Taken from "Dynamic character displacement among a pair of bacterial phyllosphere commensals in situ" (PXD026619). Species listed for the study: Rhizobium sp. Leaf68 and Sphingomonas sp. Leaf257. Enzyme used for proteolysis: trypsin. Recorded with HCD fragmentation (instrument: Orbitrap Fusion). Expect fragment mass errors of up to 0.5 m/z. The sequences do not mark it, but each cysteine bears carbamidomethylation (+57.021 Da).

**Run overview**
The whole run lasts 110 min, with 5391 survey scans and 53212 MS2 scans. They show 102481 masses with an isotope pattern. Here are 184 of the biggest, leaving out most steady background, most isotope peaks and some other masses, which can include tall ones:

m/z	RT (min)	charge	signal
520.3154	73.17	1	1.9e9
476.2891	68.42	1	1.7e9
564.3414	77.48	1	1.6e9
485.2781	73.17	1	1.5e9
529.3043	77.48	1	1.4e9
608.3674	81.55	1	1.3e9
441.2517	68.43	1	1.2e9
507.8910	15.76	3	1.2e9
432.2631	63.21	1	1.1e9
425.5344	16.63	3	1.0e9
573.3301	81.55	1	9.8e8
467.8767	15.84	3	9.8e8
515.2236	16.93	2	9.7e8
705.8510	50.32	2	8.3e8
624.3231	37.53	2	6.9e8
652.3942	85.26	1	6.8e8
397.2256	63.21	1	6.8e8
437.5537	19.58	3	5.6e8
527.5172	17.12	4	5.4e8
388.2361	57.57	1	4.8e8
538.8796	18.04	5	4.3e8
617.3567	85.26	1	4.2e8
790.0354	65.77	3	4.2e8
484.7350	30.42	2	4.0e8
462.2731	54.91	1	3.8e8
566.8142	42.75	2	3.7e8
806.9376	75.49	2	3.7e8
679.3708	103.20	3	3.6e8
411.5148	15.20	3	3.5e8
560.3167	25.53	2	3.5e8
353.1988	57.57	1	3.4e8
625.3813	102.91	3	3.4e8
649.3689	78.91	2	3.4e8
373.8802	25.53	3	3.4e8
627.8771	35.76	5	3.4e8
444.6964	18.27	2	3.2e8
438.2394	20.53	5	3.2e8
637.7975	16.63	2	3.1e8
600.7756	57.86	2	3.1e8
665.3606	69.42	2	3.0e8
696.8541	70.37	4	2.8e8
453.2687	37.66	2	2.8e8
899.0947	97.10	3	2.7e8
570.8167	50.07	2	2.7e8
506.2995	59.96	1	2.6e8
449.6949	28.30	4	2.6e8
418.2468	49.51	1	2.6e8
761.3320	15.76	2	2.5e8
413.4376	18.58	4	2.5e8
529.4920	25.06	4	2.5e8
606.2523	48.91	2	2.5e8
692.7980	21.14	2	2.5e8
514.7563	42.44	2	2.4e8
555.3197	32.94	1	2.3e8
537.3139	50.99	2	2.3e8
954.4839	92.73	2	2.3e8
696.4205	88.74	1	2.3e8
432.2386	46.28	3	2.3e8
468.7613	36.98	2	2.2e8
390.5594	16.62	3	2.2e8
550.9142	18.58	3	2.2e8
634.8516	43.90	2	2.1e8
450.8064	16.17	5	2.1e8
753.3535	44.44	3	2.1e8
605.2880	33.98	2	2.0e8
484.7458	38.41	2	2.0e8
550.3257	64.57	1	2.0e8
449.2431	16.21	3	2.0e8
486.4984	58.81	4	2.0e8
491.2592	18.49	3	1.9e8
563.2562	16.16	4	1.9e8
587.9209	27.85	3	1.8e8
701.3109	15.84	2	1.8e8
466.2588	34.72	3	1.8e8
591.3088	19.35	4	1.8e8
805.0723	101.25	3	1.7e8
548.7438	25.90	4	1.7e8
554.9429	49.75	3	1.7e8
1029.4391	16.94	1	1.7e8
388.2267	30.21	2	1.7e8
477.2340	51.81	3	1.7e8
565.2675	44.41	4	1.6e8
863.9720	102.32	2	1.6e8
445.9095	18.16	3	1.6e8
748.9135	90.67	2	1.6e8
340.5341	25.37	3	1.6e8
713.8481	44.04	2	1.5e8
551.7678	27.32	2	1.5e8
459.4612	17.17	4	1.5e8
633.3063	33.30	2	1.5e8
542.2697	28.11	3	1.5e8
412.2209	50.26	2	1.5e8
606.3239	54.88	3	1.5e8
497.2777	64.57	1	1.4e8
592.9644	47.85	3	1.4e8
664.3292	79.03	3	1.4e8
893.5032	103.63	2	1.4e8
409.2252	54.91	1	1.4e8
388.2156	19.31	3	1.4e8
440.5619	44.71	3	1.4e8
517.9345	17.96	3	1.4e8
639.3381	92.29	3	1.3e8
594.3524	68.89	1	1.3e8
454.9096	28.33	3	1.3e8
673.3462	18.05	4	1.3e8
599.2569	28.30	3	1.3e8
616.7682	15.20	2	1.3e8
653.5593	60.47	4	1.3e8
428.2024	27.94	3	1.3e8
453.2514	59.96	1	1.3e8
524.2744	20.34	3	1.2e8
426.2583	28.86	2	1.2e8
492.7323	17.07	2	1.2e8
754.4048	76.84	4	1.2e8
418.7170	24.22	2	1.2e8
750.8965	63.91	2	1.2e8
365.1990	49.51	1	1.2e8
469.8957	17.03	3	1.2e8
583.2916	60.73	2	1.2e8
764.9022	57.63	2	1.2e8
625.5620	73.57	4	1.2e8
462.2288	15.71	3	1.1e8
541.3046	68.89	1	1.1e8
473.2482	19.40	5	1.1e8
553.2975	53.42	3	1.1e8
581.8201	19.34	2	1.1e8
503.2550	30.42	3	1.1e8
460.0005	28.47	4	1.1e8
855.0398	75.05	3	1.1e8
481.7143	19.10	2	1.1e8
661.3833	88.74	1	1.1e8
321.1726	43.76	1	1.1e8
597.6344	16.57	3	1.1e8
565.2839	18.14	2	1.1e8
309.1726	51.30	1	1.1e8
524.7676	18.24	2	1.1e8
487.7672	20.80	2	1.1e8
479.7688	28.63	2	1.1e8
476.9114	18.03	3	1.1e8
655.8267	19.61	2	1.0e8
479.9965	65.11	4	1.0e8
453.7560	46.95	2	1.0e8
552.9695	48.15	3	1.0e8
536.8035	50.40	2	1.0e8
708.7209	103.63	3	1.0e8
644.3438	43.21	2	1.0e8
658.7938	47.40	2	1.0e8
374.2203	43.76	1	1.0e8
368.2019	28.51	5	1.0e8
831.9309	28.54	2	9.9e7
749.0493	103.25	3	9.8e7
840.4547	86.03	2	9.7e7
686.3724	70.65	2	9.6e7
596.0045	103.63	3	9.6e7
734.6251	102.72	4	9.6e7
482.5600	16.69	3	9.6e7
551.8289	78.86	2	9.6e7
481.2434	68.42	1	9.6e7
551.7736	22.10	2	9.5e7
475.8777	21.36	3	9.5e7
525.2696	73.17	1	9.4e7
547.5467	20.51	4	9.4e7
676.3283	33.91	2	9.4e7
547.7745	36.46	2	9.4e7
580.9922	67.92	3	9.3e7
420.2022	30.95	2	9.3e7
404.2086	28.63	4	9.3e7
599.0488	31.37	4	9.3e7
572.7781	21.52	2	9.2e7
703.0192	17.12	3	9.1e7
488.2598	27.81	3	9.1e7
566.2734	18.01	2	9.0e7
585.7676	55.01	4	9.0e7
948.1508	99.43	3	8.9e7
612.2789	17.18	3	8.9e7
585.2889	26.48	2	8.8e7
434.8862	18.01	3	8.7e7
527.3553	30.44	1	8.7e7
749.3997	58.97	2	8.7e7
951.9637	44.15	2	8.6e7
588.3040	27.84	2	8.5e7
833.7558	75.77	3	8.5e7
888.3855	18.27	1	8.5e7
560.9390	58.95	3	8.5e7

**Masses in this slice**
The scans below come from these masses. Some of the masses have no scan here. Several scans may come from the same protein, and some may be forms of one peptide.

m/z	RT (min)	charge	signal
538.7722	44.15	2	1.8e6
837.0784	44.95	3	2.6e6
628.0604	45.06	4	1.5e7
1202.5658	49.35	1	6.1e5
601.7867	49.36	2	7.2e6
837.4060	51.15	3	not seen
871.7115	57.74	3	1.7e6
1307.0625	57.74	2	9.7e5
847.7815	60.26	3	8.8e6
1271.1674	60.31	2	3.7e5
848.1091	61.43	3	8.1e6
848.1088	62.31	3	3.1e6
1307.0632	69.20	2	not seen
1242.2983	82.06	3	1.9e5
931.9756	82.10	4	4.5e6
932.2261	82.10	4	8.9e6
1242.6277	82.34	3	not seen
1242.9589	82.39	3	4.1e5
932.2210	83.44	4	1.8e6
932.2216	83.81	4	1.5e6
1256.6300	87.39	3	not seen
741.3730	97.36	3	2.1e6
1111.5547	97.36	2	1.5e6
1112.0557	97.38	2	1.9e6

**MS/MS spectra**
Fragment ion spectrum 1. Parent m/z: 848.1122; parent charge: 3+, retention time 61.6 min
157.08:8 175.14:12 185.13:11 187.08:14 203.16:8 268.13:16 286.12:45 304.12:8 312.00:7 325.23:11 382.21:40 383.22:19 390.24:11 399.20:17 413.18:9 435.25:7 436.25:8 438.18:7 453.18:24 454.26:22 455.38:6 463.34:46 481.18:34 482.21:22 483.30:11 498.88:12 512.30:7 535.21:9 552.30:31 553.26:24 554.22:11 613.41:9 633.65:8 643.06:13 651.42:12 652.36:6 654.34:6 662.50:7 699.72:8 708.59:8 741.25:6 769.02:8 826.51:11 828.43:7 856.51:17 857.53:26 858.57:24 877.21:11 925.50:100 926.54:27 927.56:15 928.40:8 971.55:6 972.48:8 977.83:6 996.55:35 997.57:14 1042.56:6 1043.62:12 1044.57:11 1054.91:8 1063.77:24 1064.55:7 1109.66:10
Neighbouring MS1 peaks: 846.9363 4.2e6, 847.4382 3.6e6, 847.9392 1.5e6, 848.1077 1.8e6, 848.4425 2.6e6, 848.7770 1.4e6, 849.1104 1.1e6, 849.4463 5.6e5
Matched peaks:
175.14,y1 +R
312.00,y2 +H
413.18,y3 +T
512.30,y4 +V
613.41,y5 +T
828.43,y7 +SQ
925.50,y8 +P
463.34,y8++
996.55,y9 +A
498.88,y9++
1109.66,y10 +L
662.50,y12++ +TL
769.02,y15++ +GGV
826.51,y16++ +N(deam)
877.21,y17++ +T
1063.77,y21++
203.16,b2 +TT
304.12,b3 +T
185.13,b2-H2O
286.12,b3-H2O
399.20,b4-H2O
708.59,b15-H2O++
926.54,y8 iso1
997.57,y9 iso1
Call: TTTIGNTTTN(deam)GGVTLLAPSQTVTHR
Match confidence: highly likely, 85%

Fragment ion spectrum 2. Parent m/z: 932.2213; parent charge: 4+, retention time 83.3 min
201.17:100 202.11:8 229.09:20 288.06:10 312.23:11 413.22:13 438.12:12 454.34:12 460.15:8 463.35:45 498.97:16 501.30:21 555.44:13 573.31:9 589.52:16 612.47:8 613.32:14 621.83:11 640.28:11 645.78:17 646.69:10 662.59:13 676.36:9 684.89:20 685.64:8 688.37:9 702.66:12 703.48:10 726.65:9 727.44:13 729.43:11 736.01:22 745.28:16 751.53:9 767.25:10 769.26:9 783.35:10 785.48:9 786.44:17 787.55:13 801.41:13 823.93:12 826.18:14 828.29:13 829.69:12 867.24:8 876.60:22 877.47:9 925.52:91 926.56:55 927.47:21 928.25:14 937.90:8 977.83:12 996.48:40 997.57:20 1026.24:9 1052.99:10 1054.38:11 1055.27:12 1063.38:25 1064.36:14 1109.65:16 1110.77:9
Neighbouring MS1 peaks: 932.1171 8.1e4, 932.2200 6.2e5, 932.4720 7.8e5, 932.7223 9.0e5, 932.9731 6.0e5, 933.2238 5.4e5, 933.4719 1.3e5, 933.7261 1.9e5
Relative to scan 1, this peptide measures about 1183.54 Da heavier. The peaks in common include that scan's y7, y8, y8++, y9, y10, y12++, y16++ and y21++.
Matched peaks:
312.23,y2 +HR
413.22,y3 +T
613.32,y5 +TV
828.29,y7 +SQ
925.52,y8 +P
463.35,y8++
996.48,y9 +A
1109.65,y10 +L
555.44,y10++
662.59,y12++ +TL
826.18,y16++
876.60,y17++ +T
977.83,y19++ +TT
1063.38,y21++ +GN
229.09,b2 +DL
573.31,b6
688.37,b7 +D
937.90,b18++
201.17,a2
801.41,b15++ or b8
926.56,y8 iso1
997.57,y9 iso1
1110.77,y10 iso1
Call: DLN(deam)GDGDLLDRTTTIGNTTTNGGVTLLAPSQTVTHR
Match confidence: highly likely, 90%

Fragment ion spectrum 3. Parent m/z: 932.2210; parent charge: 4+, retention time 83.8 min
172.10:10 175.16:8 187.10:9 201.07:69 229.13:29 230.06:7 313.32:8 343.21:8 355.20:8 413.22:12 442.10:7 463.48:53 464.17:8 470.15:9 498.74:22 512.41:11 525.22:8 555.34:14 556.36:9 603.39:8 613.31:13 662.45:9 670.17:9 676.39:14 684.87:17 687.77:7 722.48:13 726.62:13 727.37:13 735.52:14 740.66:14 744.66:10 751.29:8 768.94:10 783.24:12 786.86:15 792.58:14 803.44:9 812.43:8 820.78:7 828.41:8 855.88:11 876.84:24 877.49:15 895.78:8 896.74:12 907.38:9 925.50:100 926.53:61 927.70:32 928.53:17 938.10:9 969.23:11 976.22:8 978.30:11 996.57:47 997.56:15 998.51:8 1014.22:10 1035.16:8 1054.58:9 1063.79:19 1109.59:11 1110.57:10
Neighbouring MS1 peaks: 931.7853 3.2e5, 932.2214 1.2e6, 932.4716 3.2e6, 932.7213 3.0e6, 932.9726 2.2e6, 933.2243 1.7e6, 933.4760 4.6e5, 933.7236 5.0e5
Same precursor as scan 2. A modification may sit on another residue here, which would move the fragments between the two sites. Shared peaks include scan 2's y7, y8, y8++, y9, y10, y12++, y19++ and y21++.
Matched peaks:
175.16,y1 +R
413.22,y3 +TH
512.41,y4 +V
613.31,y5 +T
828.41,y7 +SQ
925.50,y8 +P
463.48,y8++
996.57,y9 +A
498.74,y9++
1109.59,y10 +L
662.45,y12++ +TL
740.66,y14++ +GV
768.94,y15++ +G
978.30,y19++
1035.16,y20++ +N
1063.79,y21++ +G
976.22,y28+++
1014.22,y29+++ +L
229.13,b2 +DL
343.21,b3 +N
744.66,b14++
907.38,y8-H2O
670.17,b7-NH3
783.24,b8-NH3
201.07,a2
555.34,y10++ or b6-NH3
926.53,y8 iso1
997.56,y9 iso1
1110.57,y10 iso1
Call: DLNGDGDLLDRTTTIGNTTTN(deam)GGVTLLAPSQTVTHR
Match confidence: more likely than not, 80%
Alternatives: DLN(deam)GDGDLLDRTTTIGNTTTNGGVTLLAPSQTVTHR (less likely, 5%)
Positional isomers that this scan does not fully resolve.

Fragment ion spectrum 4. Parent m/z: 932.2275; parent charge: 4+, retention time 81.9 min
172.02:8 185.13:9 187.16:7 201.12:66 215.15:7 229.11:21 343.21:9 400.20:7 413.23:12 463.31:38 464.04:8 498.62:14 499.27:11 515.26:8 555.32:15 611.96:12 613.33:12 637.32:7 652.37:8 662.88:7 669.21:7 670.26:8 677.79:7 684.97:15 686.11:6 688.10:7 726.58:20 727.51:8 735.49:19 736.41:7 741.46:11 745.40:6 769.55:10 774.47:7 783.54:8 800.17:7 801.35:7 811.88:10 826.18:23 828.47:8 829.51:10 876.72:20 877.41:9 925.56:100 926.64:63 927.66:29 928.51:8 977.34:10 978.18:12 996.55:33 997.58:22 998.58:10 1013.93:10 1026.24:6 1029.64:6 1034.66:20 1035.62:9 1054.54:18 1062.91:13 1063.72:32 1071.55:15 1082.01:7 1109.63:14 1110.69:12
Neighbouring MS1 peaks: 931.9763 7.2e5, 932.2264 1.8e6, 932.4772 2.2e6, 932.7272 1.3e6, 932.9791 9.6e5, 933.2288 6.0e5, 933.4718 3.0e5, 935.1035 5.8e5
Matched peaks:
413.23,y3 +THR
613.33,y5 +TV
741.46,y6 +Q
828.47,y7 +S
925.56,y8 +P
463.31,y8++
996.55,y9 +A
1109.63,y10 +L
611.96,y11++ +L
826.18,y16++
876.72,y17++ +T
652.37,y19+++ +TT
1034.66,y20++ +N
229.11,b2 +DL
343.21,b3 +N
400.20,b4 +G
515.26,b5 +D
829.51,b16++
669.21,b7-H2O
670.26,b7-NH3
201.12,a2
926.64,y8 iso1
997.58,y9 iso1
1110.69,y10 iso1
Call: DLNGDGDLLDRTTTIGNTTTNGGVTLLAPSQTVTHR at M+1
Match confidence: highly likely, 95%

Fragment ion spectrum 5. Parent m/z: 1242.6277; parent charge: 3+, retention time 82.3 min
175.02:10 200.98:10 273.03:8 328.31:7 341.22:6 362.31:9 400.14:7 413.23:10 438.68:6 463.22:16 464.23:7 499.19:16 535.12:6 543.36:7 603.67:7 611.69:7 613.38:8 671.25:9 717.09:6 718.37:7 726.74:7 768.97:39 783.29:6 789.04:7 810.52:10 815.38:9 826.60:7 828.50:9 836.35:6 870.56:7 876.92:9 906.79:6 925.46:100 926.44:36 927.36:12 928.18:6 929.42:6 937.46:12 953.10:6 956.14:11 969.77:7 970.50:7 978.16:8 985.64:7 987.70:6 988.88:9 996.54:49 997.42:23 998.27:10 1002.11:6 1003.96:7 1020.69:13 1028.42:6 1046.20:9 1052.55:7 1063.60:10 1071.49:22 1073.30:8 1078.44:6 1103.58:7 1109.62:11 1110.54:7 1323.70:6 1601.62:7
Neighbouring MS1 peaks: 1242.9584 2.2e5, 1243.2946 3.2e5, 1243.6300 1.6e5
Same neutral mass as scan 2, at another charge. A modification may sit on another residue here, which would move the fragments between the two sites. The peaks in common include that scan's y8, y8++, y9, y10, y16++, y17++, y19++ and y21++.
Matched peaks:
175.02,y1 +R
413.23,y3 +TH
613.38,y5 +TV
828.50,y7 +SQ
925.46,y8 +P
463.22,y8++
996.54,y9 +A
499.19,y9++
1109.62,y10 +L
1323.70,y12 +TL
768.97,y15++ +GGV
826.60,y16++ +N(deam)
876.92,y17++ +T
978.16,y19++ +TT
1063.60,y21++ +GN
1071.49,y31+++
400.14,b4
1028.42,b10
987.70,b19++
810.52,y7-H2O
783.29,b8-NH3
926.44,y8 iso1
997.42,y9 iso1
1110.54,y10 iso1
Call: DLNGDGDLLDRTTTIGNTTTN(deam)GGVTLLAPSQTVTHR
Match confidence: highly likely, 85%

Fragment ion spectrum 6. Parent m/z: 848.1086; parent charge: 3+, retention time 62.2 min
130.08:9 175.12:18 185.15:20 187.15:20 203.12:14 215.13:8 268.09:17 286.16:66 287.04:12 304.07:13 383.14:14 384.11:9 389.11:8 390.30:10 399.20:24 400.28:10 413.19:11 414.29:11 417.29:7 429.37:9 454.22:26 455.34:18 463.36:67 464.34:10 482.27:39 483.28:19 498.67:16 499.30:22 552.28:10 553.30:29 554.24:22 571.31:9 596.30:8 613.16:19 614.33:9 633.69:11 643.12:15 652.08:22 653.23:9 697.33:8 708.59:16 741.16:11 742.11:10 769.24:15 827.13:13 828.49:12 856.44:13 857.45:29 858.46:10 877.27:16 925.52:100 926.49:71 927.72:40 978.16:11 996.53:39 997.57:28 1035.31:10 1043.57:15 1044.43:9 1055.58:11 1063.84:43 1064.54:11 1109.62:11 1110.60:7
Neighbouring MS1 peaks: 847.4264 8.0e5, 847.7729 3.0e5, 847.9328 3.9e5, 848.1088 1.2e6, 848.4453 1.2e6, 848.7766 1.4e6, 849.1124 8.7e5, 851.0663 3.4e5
Matched peaks:
175.12,y1 +R
413.19,y3 +TH
828.49,y7
925.52,y8 +P
463.36,y8++
996.53,y9 +A
1109.62,y10 +L
769.24,y15++
877.27,y17++ +TN(deam)
978.16,y19++ +TT
1035.31,y20++ +N
1063.84,y21++ +G
203.12,b2 +TT
304.07,b3 +T
417.29,b4 +I
596.30,y5-NH3
286.16,b3-H2O
399.20,b4-H2O
571.31,b6-NH3
708.59,b15-H2O++
926.49,y8 iso1
997.57,y9 iso1
1110.60,y10 iso1
Call: TTTIGNTTTN(deam)GGVTLLAPSQTVTHR
Match confidence: about even, 45%

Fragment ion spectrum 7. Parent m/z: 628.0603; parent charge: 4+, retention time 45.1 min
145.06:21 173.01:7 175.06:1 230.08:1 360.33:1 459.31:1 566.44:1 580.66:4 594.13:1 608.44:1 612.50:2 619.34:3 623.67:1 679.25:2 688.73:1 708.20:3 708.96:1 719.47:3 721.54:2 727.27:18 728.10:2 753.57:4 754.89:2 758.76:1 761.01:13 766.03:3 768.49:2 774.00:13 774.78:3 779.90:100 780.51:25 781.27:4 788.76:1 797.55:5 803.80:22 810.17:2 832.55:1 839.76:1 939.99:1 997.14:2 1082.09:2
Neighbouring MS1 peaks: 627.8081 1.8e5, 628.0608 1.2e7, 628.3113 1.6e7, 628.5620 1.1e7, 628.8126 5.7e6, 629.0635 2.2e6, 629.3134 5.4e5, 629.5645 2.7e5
Matched peaks:
719.47,y6
679.25,y17+++
727.27,y19+++ +GS
761.01,y20+++ +T
779.90,y21+++ +G
803.80,y22+++ +A
173.01,b2 +TA
145.06,a2
Call: TAGTGSSNRFPNSRDELPYNVAR
Match confidence: almost certain, 99%

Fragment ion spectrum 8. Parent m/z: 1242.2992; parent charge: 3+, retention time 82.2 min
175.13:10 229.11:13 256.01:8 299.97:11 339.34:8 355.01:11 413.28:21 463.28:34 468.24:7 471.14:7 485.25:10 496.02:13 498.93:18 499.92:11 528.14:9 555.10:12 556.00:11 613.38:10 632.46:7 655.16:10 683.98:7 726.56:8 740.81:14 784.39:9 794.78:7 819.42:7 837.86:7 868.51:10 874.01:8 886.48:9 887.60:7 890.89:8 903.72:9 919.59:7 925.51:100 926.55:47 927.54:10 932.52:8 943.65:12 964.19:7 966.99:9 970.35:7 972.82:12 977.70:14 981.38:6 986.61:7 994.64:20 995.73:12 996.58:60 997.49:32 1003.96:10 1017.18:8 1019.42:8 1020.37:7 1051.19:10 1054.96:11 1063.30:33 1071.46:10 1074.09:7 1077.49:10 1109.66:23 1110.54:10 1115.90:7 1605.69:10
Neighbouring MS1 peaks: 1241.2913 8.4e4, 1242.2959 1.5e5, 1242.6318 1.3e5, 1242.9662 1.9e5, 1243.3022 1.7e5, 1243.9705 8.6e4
Compared with scan 2, this peptide measures about 0.98 Da lighter. Shared peaks include that scan's y3, y5, y8, y8++, y9, y10, y19++ and y21++.
Matched peaks:
175.13,y1 +R
413.28,y3 +TH
613.38,y5 +TV
925.51,y8 +PSQ
463.28,y8++
996.58,y9 +A
498.93,y9++
1109.66,y10 +L
977.70,y19++
1063.30,y21++ +GN
1605.69,y31++
229.11,b2 +DL
886.48,b17++
926.55,y8 iso1
997.49,y9 iso1
1110.54,y10 iso1
Call: DLNGDGDLLDRTTTIGNTTTNGGVTLLAPSQTVTHR
Match confidence: highly likely, 90%

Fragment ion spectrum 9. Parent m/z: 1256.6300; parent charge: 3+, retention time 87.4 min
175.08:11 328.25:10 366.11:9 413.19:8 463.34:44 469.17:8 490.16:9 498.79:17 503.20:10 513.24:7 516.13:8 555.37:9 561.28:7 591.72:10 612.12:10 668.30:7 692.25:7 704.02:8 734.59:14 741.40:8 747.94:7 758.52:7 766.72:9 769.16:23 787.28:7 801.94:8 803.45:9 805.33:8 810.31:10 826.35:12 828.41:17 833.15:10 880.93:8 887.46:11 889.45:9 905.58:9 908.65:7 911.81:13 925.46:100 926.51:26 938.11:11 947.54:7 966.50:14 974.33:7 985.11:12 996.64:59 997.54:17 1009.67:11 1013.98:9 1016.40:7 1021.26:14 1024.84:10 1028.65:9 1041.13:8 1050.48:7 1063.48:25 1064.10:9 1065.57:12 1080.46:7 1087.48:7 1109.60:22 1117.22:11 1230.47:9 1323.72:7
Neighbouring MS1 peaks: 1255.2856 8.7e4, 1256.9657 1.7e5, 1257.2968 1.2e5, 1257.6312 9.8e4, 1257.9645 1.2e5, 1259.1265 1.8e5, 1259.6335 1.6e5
Matched peaks: none
Call: unidentified

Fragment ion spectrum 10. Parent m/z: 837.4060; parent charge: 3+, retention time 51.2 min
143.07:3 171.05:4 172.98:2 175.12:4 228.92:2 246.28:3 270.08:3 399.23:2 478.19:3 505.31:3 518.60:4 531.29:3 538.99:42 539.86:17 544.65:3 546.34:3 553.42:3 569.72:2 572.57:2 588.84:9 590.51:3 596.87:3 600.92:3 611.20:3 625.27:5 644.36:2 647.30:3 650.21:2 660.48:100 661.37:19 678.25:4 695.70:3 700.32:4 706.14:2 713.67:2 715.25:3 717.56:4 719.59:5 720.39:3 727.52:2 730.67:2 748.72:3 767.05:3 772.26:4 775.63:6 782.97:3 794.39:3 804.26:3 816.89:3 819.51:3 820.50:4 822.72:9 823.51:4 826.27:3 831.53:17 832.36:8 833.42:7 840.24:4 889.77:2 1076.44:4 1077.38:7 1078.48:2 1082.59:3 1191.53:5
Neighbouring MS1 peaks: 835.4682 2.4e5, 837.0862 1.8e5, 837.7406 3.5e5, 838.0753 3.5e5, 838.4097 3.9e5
Matched peaks:
175.12,y1 +R
660.48,y11++
172.98,b2 +TA
1191.53,b12
538.99,b11++ or y9++
Call: TAGTGSSNRFPN(deam)SRDELPYNVAR
Match confidence: more likely than not, 65%
Alternatives: TAGTGSSN(deam)RFPNSRDELPYNVAR (less likely, 15%)
Positional isomers that this scan does not fully resolve.

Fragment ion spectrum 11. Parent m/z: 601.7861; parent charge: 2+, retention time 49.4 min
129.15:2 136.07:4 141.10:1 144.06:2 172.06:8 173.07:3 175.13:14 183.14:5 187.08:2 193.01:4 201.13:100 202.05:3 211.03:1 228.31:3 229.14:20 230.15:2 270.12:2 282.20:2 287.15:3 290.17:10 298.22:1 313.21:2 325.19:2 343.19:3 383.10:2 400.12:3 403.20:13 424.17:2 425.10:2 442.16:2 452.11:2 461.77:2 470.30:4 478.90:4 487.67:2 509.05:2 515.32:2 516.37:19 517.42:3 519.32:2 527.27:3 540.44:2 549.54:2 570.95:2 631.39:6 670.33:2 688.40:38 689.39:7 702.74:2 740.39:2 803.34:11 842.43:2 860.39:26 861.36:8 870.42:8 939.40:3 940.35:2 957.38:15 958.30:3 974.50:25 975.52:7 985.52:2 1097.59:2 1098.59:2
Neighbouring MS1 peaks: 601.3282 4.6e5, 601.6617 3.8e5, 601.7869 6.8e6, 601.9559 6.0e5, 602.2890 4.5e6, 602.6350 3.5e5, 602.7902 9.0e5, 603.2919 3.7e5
Matched peaks:
175.13,y1 +R
290.17,y2 +D
403.20,y3 +L
516.37,y4 +L
631.39,y5 +D
688.40,y6 +G
803.34,y7 +D
860.39,y8 +G
974.50,y9 +N
229.14,b2 +DL
343.19,b3 +N
400.12,b4 +G
515.32,b5 +D
957.38,y9-NH3
325.19,b3-H2O
201.13,a2
517.42,y4 iso1
689.39,y6 iso1
861.36,y8 iso1
958.30,y9-NH3 iso1
975.52,y9 iso1
Call: DLNGDGDLLDR
Match confidence: almost certain, 99%

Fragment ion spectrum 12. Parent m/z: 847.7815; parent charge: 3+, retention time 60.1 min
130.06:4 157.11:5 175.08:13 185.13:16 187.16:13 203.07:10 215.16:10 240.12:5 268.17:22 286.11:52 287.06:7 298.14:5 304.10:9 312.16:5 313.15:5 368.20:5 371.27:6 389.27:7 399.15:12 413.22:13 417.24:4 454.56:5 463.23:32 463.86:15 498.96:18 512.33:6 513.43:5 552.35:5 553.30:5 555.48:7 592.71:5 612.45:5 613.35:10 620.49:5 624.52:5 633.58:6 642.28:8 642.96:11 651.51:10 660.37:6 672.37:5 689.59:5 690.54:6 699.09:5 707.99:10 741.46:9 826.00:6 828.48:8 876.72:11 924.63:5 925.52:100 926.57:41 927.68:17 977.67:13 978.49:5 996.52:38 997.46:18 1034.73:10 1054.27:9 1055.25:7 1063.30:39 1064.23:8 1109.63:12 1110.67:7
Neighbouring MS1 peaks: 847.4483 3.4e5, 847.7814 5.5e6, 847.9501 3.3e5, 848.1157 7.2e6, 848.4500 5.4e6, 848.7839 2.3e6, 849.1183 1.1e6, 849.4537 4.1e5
Against scan 1, this peptide measures about 0.99 Da lighter. Shared peaks include scan 1's y7, y8, y8++, y9, y9++, y10, y17++ and y21++.
Matched peaks:
175.08,y1 +R
312.16,y2 +H
413.22,y3 +T
512.33,y4 +V
613.35,y5 +T
741.46,y6 +Q
371.27,y6++
828.48,y7 +S
925.52,y8 +P
463.23,y8++
996.52,y9 +A
498.96,y9++
1109.63,y10 +L
555.48,y10++
826.00,y16++
876.72,y17++ +T
977.67,y19++ +TT
1034.73,y20++ +N
1063.30,y21++ +G
203.07,b2 +TT
304.10,b3 +T
417.24,b4 +I
660.37,b14++
1054.27,y21-H2O++
185.13,b2-H2O
286.11,b3-H2O
399.15,b4-H2O
672.37,b7-NH3
651.51,b14-H2O++
707.99,b15-H2O++
389.27,a4
926.57,y8 iso1
997.46,y9 iso1
Call: TTTIGNTTTNGGVTLLAPSQTVTHR
Match confidence: almost certain, 99%

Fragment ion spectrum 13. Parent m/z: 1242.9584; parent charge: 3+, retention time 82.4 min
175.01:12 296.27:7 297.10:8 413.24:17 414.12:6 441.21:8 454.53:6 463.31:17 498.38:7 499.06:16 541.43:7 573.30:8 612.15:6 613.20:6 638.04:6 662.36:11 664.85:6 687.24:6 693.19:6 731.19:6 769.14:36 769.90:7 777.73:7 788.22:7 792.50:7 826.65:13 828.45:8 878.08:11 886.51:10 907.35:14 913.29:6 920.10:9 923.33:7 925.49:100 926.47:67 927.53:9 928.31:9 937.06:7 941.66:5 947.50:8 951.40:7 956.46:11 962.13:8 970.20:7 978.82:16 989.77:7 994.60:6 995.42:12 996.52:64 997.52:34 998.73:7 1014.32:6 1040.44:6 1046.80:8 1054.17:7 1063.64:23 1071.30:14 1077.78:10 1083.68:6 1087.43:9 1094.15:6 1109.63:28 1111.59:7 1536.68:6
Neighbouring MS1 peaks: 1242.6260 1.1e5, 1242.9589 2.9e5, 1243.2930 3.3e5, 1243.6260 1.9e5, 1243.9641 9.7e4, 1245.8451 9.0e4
Matched peaks:
175.01,y1 +R
413.24,y3 +TH
828.45,y7
925.49,y8 +P
463.31,y8++
996.52,y9 +A
499.06,y9++
1109.63,y10 +L
662.36,y12++ +TL
769.14,y15++ +GGV
826.65,y16++ +N(deam)
1063.64,y21++
1071.30,y31+++
687.24,b7
913.29,b9 +LL
886.51,b17++
937.06,b18++ +T
414.12,y3 iso1
926.47,y8 iso1
997.52,y9 iso1
Call: DLNGDGDLLDRTTTIGNTTTN(deam)GGVTLLAPSQTVTHR at M+1
Match confidence: highly likely, 90%

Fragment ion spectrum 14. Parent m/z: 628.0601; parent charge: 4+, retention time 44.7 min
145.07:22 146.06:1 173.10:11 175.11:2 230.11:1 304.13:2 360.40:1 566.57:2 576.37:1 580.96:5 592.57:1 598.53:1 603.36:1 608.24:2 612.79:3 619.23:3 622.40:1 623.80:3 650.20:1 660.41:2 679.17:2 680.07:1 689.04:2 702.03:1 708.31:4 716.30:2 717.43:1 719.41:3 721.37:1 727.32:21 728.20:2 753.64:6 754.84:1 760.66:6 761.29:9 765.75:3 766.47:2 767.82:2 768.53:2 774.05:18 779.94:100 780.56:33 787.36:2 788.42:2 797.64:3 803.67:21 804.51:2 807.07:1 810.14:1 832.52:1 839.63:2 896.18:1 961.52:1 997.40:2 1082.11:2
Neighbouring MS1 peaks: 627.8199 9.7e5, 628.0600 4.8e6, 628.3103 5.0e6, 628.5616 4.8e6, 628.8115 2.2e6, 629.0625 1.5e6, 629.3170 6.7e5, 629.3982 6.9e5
The same precursor as scan 7 and at about the same time. The peaks in common include that scan's b2, y6, y19+++, y21+++ and y22+++.
Matched peaks:
175.11,y1 +R
719.41,y6
727.32,y19+++
779.94,y21+++ +GT
803.67,y22+++ +A
173.10,b2 +TA
145.07,a2
774.05,y21-H2O+++ or y21-NH3+++
623.80,prec-H2O++++
Call: TAGTGSSNRFPNSRDELPYNVAR
Match confidence: almost certain, 99%

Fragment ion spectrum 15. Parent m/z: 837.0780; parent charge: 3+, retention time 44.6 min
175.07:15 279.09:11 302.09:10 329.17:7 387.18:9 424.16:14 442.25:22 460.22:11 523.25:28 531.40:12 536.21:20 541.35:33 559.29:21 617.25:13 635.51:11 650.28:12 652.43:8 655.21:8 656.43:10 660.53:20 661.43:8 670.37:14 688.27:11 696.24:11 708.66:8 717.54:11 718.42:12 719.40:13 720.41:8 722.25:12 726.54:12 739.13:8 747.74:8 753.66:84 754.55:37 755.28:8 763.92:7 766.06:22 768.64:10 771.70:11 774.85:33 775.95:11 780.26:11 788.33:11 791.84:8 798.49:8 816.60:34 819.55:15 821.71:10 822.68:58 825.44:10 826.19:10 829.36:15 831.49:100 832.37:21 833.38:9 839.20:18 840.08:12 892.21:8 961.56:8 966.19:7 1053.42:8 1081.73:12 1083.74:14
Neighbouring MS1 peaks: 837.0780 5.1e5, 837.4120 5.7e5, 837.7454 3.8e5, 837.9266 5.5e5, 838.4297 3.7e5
Matched peaks:
175.07,y1 +R
719.40,y6
961.56,y8 +EL
660.53,y11++ +SRD
650.28,y16+++
774.85,b15++
442.25,y4-NH3
717.54,y12++ or b14++
766.06,y13++ or b15-H2O++
839.20,y14++ or b16++
Call: TAGTGSSNRFPNSRDELPYNVAR
Match confidence: highly likely, 90%

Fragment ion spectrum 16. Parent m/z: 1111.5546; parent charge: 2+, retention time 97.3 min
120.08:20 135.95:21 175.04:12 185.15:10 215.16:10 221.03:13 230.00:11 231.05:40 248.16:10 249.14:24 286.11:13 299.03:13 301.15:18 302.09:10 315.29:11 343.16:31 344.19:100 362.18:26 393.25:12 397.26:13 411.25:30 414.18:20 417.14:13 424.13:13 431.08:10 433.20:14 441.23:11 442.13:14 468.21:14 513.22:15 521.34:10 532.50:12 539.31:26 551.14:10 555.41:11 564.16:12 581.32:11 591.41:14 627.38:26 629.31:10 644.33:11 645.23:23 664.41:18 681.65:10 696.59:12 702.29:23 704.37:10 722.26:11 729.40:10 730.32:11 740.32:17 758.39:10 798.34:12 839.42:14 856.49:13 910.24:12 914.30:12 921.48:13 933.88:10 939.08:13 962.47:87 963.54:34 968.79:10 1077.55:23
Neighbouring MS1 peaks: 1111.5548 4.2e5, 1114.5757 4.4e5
Matched peaks:
248.16,y2 +TK
411.25,y3 +Y
539.31,y4 +Q
702.29,y5 +Y
962.47,y7 +PY
1077.55,y8 +D
249.14,b2 +FT
362.18,b3 +L
433.20,b4 +A
393.25,y3-H2O
231.05,b2-H2O
344.19,b3-H2O
644.33,b6-H2O
645.23,b6-NH3
758.39,b7-NH3
856.49,b8-H2O
135.95,immonium Y
963.54,y7 iso1
Call: FTLADNLVLSADPYYQYTK
Match confidence: almost certain, 99%

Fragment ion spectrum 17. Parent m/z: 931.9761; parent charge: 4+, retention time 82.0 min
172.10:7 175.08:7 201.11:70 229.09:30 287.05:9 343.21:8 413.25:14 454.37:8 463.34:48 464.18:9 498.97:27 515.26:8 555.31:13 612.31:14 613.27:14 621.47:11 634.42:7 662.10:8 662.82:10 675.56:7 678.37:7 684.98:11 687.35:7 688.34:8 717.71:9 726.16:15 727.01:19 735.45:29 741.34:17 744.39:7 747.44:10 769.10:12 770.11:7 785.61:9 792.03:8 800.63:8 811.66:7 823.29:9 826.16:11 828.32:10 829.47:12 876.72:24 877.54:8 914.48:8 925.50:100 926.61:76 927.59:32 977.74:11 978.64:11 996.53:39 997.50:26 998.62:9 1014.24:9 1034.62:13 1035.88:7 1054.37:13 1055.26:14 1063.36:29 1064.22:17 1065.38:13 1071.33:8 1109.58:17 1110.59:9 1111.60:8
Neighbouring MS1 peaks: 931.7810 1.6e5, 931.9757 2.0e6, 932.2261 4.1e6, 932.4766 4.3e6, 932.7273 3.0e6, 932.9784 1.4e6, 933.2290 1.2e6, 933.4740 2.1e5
The same neutral mass as scan 8, at another charge and at about the same time. The peaks in common include scan 8's y3, y8, y8++, y9, y9++, y10, y19++ and y21++.
Matched peaks:
175.08,y1 +R
413.25,y3 +TH
741.34,y6 +QTV
828.32,y7 +S
925.50,y8 +P
463.34,y8++
996.53,y9 +A
498.97,y9++
1109.58,y10 +L
769.10,y15++
826.16,y16++ +N
977.74,y19++ +TTT
1034.62,y20++ +N
1063.36,y21++ +G
229.09,b2 +DL
343.21,b3 +N
172.10,b3++
515.26,b5 +GD
687.35,b7 +GD
744.39,b14++
829.47,b16++ +IG
201.11,a2
926.61,y8 iso1
997.50,y9 iso1
1110.59,y10 iso1
Call: DLNGDGDLLDRTTTIGNTTTNGGVTLLAPSQTVTHR
Match confidence: almost certain, 99%

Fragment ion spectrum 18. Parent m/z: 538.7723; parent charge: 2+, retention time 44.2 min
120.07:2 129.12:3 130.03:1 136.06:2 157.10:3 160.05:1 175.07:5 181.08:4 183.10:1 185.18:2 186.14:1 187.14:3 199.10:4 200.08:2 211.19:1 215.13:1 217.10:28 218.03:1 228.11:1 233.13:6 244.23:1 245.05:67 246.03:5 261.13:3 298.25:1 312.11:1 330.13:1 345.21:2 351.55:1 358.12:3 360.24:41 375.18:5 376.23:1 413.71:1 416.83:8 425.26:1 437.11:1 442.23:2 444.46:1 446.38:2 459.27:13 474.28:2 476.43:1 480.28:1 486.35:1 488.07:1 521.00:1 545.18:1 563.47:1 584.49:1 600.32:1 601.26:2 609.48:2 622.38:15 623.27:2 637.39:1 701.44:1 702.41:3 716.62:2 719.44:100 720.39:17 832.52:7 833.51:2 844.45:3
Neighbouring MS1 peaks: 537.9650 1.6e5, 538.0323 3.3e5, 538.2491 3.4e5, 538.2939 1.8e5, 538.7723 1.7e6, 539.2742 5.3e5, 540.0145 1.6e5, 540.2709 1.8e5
Matched peaks:
175.07,y1 +R
459.27,y4 +NVA
622.38,y5 +Y
719.44,y6 +P
360.24,y6++
832.52,y7 +L
416.83,y7++
245.05,b2 +DE
358.12,b3 +L
157.10,y1-H2O
702.41,y6-NH3
217.10,a2
623.27,y5 iso1
720.39,y6 iso1
833.51,y7 iso1
Call: DELPYNVAR
Match confidence: almost certain, 99%

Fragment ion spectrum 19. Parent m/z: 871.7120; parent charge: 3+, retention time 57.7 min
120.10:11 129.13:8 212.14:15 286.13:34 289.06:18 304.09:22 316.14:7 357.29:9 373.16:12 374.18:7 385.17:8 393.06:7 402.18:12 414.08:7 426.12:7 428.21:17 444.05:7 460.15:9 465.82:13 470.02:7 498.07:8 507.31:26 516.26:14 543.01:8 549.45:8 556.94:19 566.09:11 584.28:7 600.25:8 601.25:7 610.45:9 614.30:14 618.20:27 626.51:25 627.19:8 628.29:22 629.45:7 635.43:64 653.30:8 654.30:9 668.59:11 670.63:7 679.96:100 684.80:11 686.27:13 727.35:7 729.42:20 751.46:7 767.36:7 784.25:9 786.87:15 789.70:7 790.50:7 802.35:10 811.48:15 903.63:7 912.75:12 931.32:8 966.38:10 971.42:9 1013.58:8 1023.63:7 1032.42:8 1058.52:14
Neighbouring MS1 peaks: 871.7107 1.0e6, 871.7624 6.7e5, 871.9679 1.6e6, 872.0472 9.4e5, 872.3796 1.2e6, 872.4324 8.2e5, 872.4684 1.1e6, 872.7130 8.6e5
Matched peaks:
304.09,y2 +ER
566.09,y4 +FD
653.30,y5 +S
971.42,y8 +CGT
1058.52,y9 +S
635.43,y11++ +PN
684.80,y12++ +V
289.06,b2 +CQ
402.18,b3 +I
618.20,b5 +DT
802.35,b7 +PS
465.82,b9++ +AG
286.13,y2-H2O
385.17,b3-NH3
600.25,b5-H2O
784.25,b7-H2O
614.30,b12-H2O++
120.10,immonium F
Call: CQIDTPSAGTVDVPNSCGTSFDER
Match confidence: almost certain, 99%

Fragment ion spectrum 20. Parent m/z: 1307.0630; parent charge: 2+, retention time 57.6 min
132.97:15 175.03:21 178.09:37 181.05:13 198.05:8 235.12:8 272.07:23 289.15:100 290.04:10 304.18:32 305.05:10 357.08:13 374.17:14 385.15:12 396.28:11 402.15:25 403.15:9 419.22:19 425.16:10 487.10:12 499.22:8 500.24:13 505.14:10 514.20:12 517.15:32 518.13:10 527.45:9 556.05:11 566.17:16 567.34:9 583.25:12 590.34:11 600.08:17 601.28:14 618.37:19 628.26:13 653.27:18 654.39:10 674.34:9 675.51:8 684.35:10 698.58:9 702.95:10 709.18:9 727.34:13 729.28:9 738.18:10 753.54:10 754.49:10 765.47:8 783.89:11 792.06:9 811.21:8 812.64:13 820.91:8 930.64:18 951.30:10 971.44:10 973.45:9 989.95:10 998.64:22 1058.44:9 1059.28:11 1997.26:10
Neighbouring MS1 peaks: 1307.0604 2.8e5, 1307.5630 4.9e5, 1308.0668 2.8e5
Same neutral mass as scan 19, in a different charge state and at about the same time. Recurring here: scan 19's b2, b3, b5, y2, y4, y5, y8 and y9.
Matched peaks:
175.03,y1 +R
304.18,y2 +E
419.22,y3 +D
566.17,y4 +F
653.27,y5 +S
754.49,y6 +T
811.21,y7 +G
971.44,y8 +C
1058.44,y9 +S
792.06,y14++
998.64,y19++
289.15,b2 +CQ
402.15,b3 +I
517.15,b4 +D
618.37,b5 +T
930.64,b9
272.07,b2-NH3
385.15,b3-NH3
499.22,b4-H2O
500.24,b4-NH3
600.08,b5-H2O
132.97,a1
374.17,a3
590.34,a5
403.15,b3 iso1
518.13,b4 iso1
654.39,y5 iso1
Call: CQIDTPSAGTVDVPNSCGTSFDER
Match confidence: almost certain, 99%

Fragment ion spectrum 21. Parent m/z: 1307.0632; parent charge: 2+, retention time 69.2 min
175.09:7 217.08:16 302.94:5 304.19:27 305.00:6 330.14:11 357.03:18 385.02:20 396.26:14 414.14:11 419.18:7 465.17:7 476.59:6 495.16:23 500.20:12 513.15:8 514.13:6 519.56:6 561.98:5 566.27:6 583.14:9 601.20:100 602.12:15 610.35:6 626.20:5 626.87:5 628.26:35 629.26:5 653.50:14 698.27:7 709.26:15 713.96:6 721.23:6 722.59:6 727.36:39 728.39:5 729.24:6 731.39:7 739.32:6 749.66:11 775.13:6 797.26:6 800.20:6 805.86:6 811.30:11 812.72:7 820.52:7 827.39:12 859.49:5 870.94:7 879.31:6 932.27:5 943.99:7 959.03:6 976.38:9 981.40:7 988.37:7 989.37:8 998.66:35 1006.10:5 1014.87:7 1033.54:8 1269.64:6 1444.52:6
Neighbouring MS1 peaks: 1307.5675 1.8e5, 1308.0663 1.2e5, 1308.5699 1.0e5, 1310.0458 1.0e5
The same precursor as scan 20, but 12 min later. The peaks in common include scan 20's y1, y2, y3, y4, y5, y7 and y19++.
Matched peaks:
175.09,y1 +R
304.19,y2 +E
419.18,y3 +D
566.27,y4 +F
653.50,y5 +S
811.30,y7 +GT
1269.64,y11
870.94,y16++
998.66,y19++ +PSA
385.02,b3-NH3
500.20,b4-NH3
601.20,b5-NH3
698.27,b6-NH3
602.12,b5-NH3 iso1
Call: CQIDTPSAGTVDVPNSCGTSFDER
Match confidence: highly likely, 90%

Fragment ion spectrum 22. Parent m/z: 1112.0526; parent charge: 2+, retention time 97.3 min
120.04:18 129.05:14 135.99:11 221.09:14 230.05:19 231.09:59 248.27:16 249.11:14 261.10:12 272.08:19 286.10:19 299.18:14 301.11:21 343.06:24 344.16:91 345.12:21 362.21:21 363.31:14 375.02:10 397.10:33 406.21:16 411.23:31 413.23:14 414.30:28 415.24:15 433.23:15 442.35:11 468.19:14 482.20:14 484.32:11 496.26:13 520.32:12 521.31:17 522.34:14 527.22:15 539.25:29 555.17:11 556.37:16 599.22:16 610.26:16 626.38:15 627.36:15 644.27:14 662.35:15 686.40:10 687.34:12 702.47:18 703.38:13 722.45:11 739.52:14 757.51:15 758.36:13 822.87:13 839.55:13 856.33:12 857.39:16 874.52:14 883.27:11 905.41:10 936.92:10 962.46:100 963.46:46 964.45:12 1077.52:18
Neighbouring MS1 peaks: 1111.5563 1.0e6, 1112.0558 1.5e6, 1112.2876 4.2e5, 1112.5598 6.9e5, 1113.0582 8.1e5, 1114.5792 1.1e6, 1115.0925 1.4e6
Matched peaks:
248.27,y2 +TK
411.23,y3 +Y
539.25,y4 +Q
702.47,y5 +Y
962.46,y7 +PY
1077.52,y8 +D
249.11,b2 +FT
362.21,b3 +L
433.23,b4 +A
662.35,b6 +DN
874.52,b8 +LV
521.31,y4-H2O
231.09,b2-H2O
344.16,b3-H2O
644.27,b6-H2O
857.39,b8-NH3
221.09,a2
520.32,a5
135.99,immonium Y
963.46,y7 iso1
Call: FTLADNLVLSADPYYQYTK at M+1
Match confidence: almost certain, 99%

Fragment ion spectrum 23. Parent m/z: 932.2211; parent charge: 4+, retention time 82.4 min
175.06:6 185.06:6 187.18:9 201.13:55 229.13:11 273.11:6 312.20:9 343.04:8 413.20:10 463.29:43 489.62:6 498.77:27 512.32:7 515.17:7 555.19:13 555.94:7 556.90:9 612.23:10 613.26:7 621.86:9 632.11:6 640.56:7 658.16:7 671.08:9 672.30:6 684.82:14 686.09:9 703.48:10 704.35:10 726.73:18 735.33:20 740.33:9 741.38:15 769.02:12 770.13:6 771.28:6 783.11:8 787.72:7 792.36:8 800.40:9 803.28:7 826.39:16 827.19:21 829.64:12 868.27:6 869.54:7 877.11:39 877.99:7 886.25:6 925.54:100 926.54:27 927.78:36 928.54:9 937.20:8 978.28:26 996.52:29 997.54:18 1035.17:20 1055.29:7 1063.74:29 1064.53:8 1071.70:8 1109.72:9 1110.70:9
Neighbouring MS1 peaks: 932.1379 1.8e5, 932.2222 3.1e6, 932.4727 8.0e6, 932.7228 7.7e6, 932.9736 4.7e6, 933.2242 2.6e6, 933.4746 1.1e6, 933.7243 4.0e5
Same precursor as scan 2. A modification may sit on another residue here, which would move the fragments between the two sites. Recurring here: scan 2's b2, y2, y3, y8, y8++, y9, y19++ and y21++.
Matched peaks:
175.06,y1 +R
312.20,y2 +H
413.20,y3 +T
512.32,y4 +V
741.38,y6 +QT
925.54,y8 +PS
463.29,y8++
996.52,y9 +A
498.77,y9++
769.02,y15++
877.11,y17++ +TN(deam)
978.28,y19++ +TT
1035.17,y20++ +N
1063.74,y21++ +G
229.13,b2 +DL
343.04,b3 +N
515.17,b5 +GD
800.40,b8 +GDL
829.64,b16++
937.20,b18++ +NT
555.19,b6-NH3
201.13,a2
1109.72,y10 or y32+++
926.54,y8 iso1
997.54,y9 iso1
Call: DLNGDGDLLDRTTTIGNTTTN(deam)GGVTLLAPSQTVTHR
Match confidence: almost certain, 98%

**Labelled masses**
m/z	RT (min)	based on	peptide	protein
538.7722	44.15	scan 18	DELPYNVAR	TonB-dependent receptor (A0A147J7Z4)
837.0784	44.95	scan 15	TAGTGSSNRFPNSRDELPYNVAR	TonB-dependent receptor (A0A147J7Z4)
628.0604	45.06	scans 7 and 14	TAGTGSSNRFPNSRDELPYNVAR	TonB-dependent receptor (A0A147J7Z4)
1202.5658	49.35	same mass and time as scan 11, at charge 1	DLNGDGDLLDR	TonB-dependent receptor (A0A147J7Z4)
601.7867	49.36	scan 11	DLNGDGDLLDR	TonB-dependent receptor (A0A147J7Z4)
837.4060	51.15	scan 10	TAGTGSSNRFPN(deam)SRDELPYNVAR (uncertain)	TonB-dependent receptor (A0A147J7Z4), if the peptide is right
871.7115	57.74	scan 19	CQIDTPSAGTVDVPNSCGTSFDER	TonB-dependent receptor (A0A147J7Z4)
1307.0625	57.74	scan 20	CQIDTPSAGTVDVPNSCGTSFDER	TonB-dependent receptor (A0A147J7Z4)
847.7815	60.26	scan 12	TTTIGNTTTNGGVTLLAPSQTVTHR	TonB-dependent receptor (A0A147J7Z4)
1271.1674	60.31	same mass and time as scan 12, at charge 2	TTTIGNTTTNGGVTLLAPSQTVTHR	TonB-dependent receptor (A0A147J7Z4)
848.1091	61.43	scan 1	TTTIGNTTTN(deam)GGVTLLAPSQTVTHR	TonB-dependent receptor (A0A147J7Z4)
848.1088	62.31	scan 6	TTTIGNTTTN(deam)GGVTLLAPSQTVTHR (only a guess)	TonB-dependent receptor (A0A147J7Z4), if the peptide is right
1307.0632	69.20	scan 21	CQIDTPSAGTVDVPNSCGTSFDER	TonB-dependent receptor (A0A147J7Z4)
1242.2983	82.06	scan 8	DLNGDGDLLDRTTTIGNTTTNGGVTLLAPSQTVTHR	TonB-dependent receptor (A0A147J7Z4)
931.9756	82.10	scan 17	DLNGDGDLLDRTTTIGNTTTNGGVTLLAPSQTVTHR	TonB-dependent receptor (A0A147J7Z4)
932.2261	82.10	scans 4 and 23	DLNGDGDLLDRTTTIGNTTTN(deam)GGVTLLAPSQTVTHR	TonB-dependent receptor (A0A147J7Z4)
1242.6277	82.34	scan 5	DLNGDGDLLDRTTTIGNTTTN(deam)GGVTLLAPSQTVTHR	TonB-dependent receptor (A0A147J7Z4)
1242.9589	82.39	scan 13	DLNGDGDLLDRTTTIGNTTTN(deam)GGVTLLAPSQTVTHR at M+1	TonB-dependent receptor (A0A147J7Z4)
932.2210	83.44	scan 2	DLN(deam)GDGDLLDRTTTIGNTTTNGGVTLLAPSQTVTHR	TonB-dependent receptor (A0A147J7Z4)
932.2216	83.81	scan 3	DLNGDGDLLDRTTTIGNTTTN(deam)GGVTLLAPSQTVTHR (site uncertain)	TonB-dependent receptor (A0A147J7Z4)
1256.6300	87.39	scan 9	unlabelled	-
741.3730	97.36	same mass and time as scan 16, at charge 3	FTLADNLVLSADPYYQYTK	TonB-dependent receptor (A0A147J7Z4)
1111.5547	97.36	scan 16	FTLADNLVLSADPYYQYTK	TonB-dependent receptor (A0A147J7Z4)
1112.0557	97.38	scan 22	FTLADNLVLSADPYYQYTK at M+1	TonB-dependent receptor (A0A147J7Z4)

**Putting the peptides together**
- Scans 1, 2, 3, 4, 5, 7, 8, 11, 12, 13, 14, 15, 16, 17, 18, 19, 20, 21, 22 and 23: 7 peptides of TonB-dependent receptor (NS258_10910, A0A147J7Z4, Sphingomonas sanguinis). These scans cover residues 289-335, 350-368 and 403-438 of its 918 residues. Scans 6 and 10 may belong here too.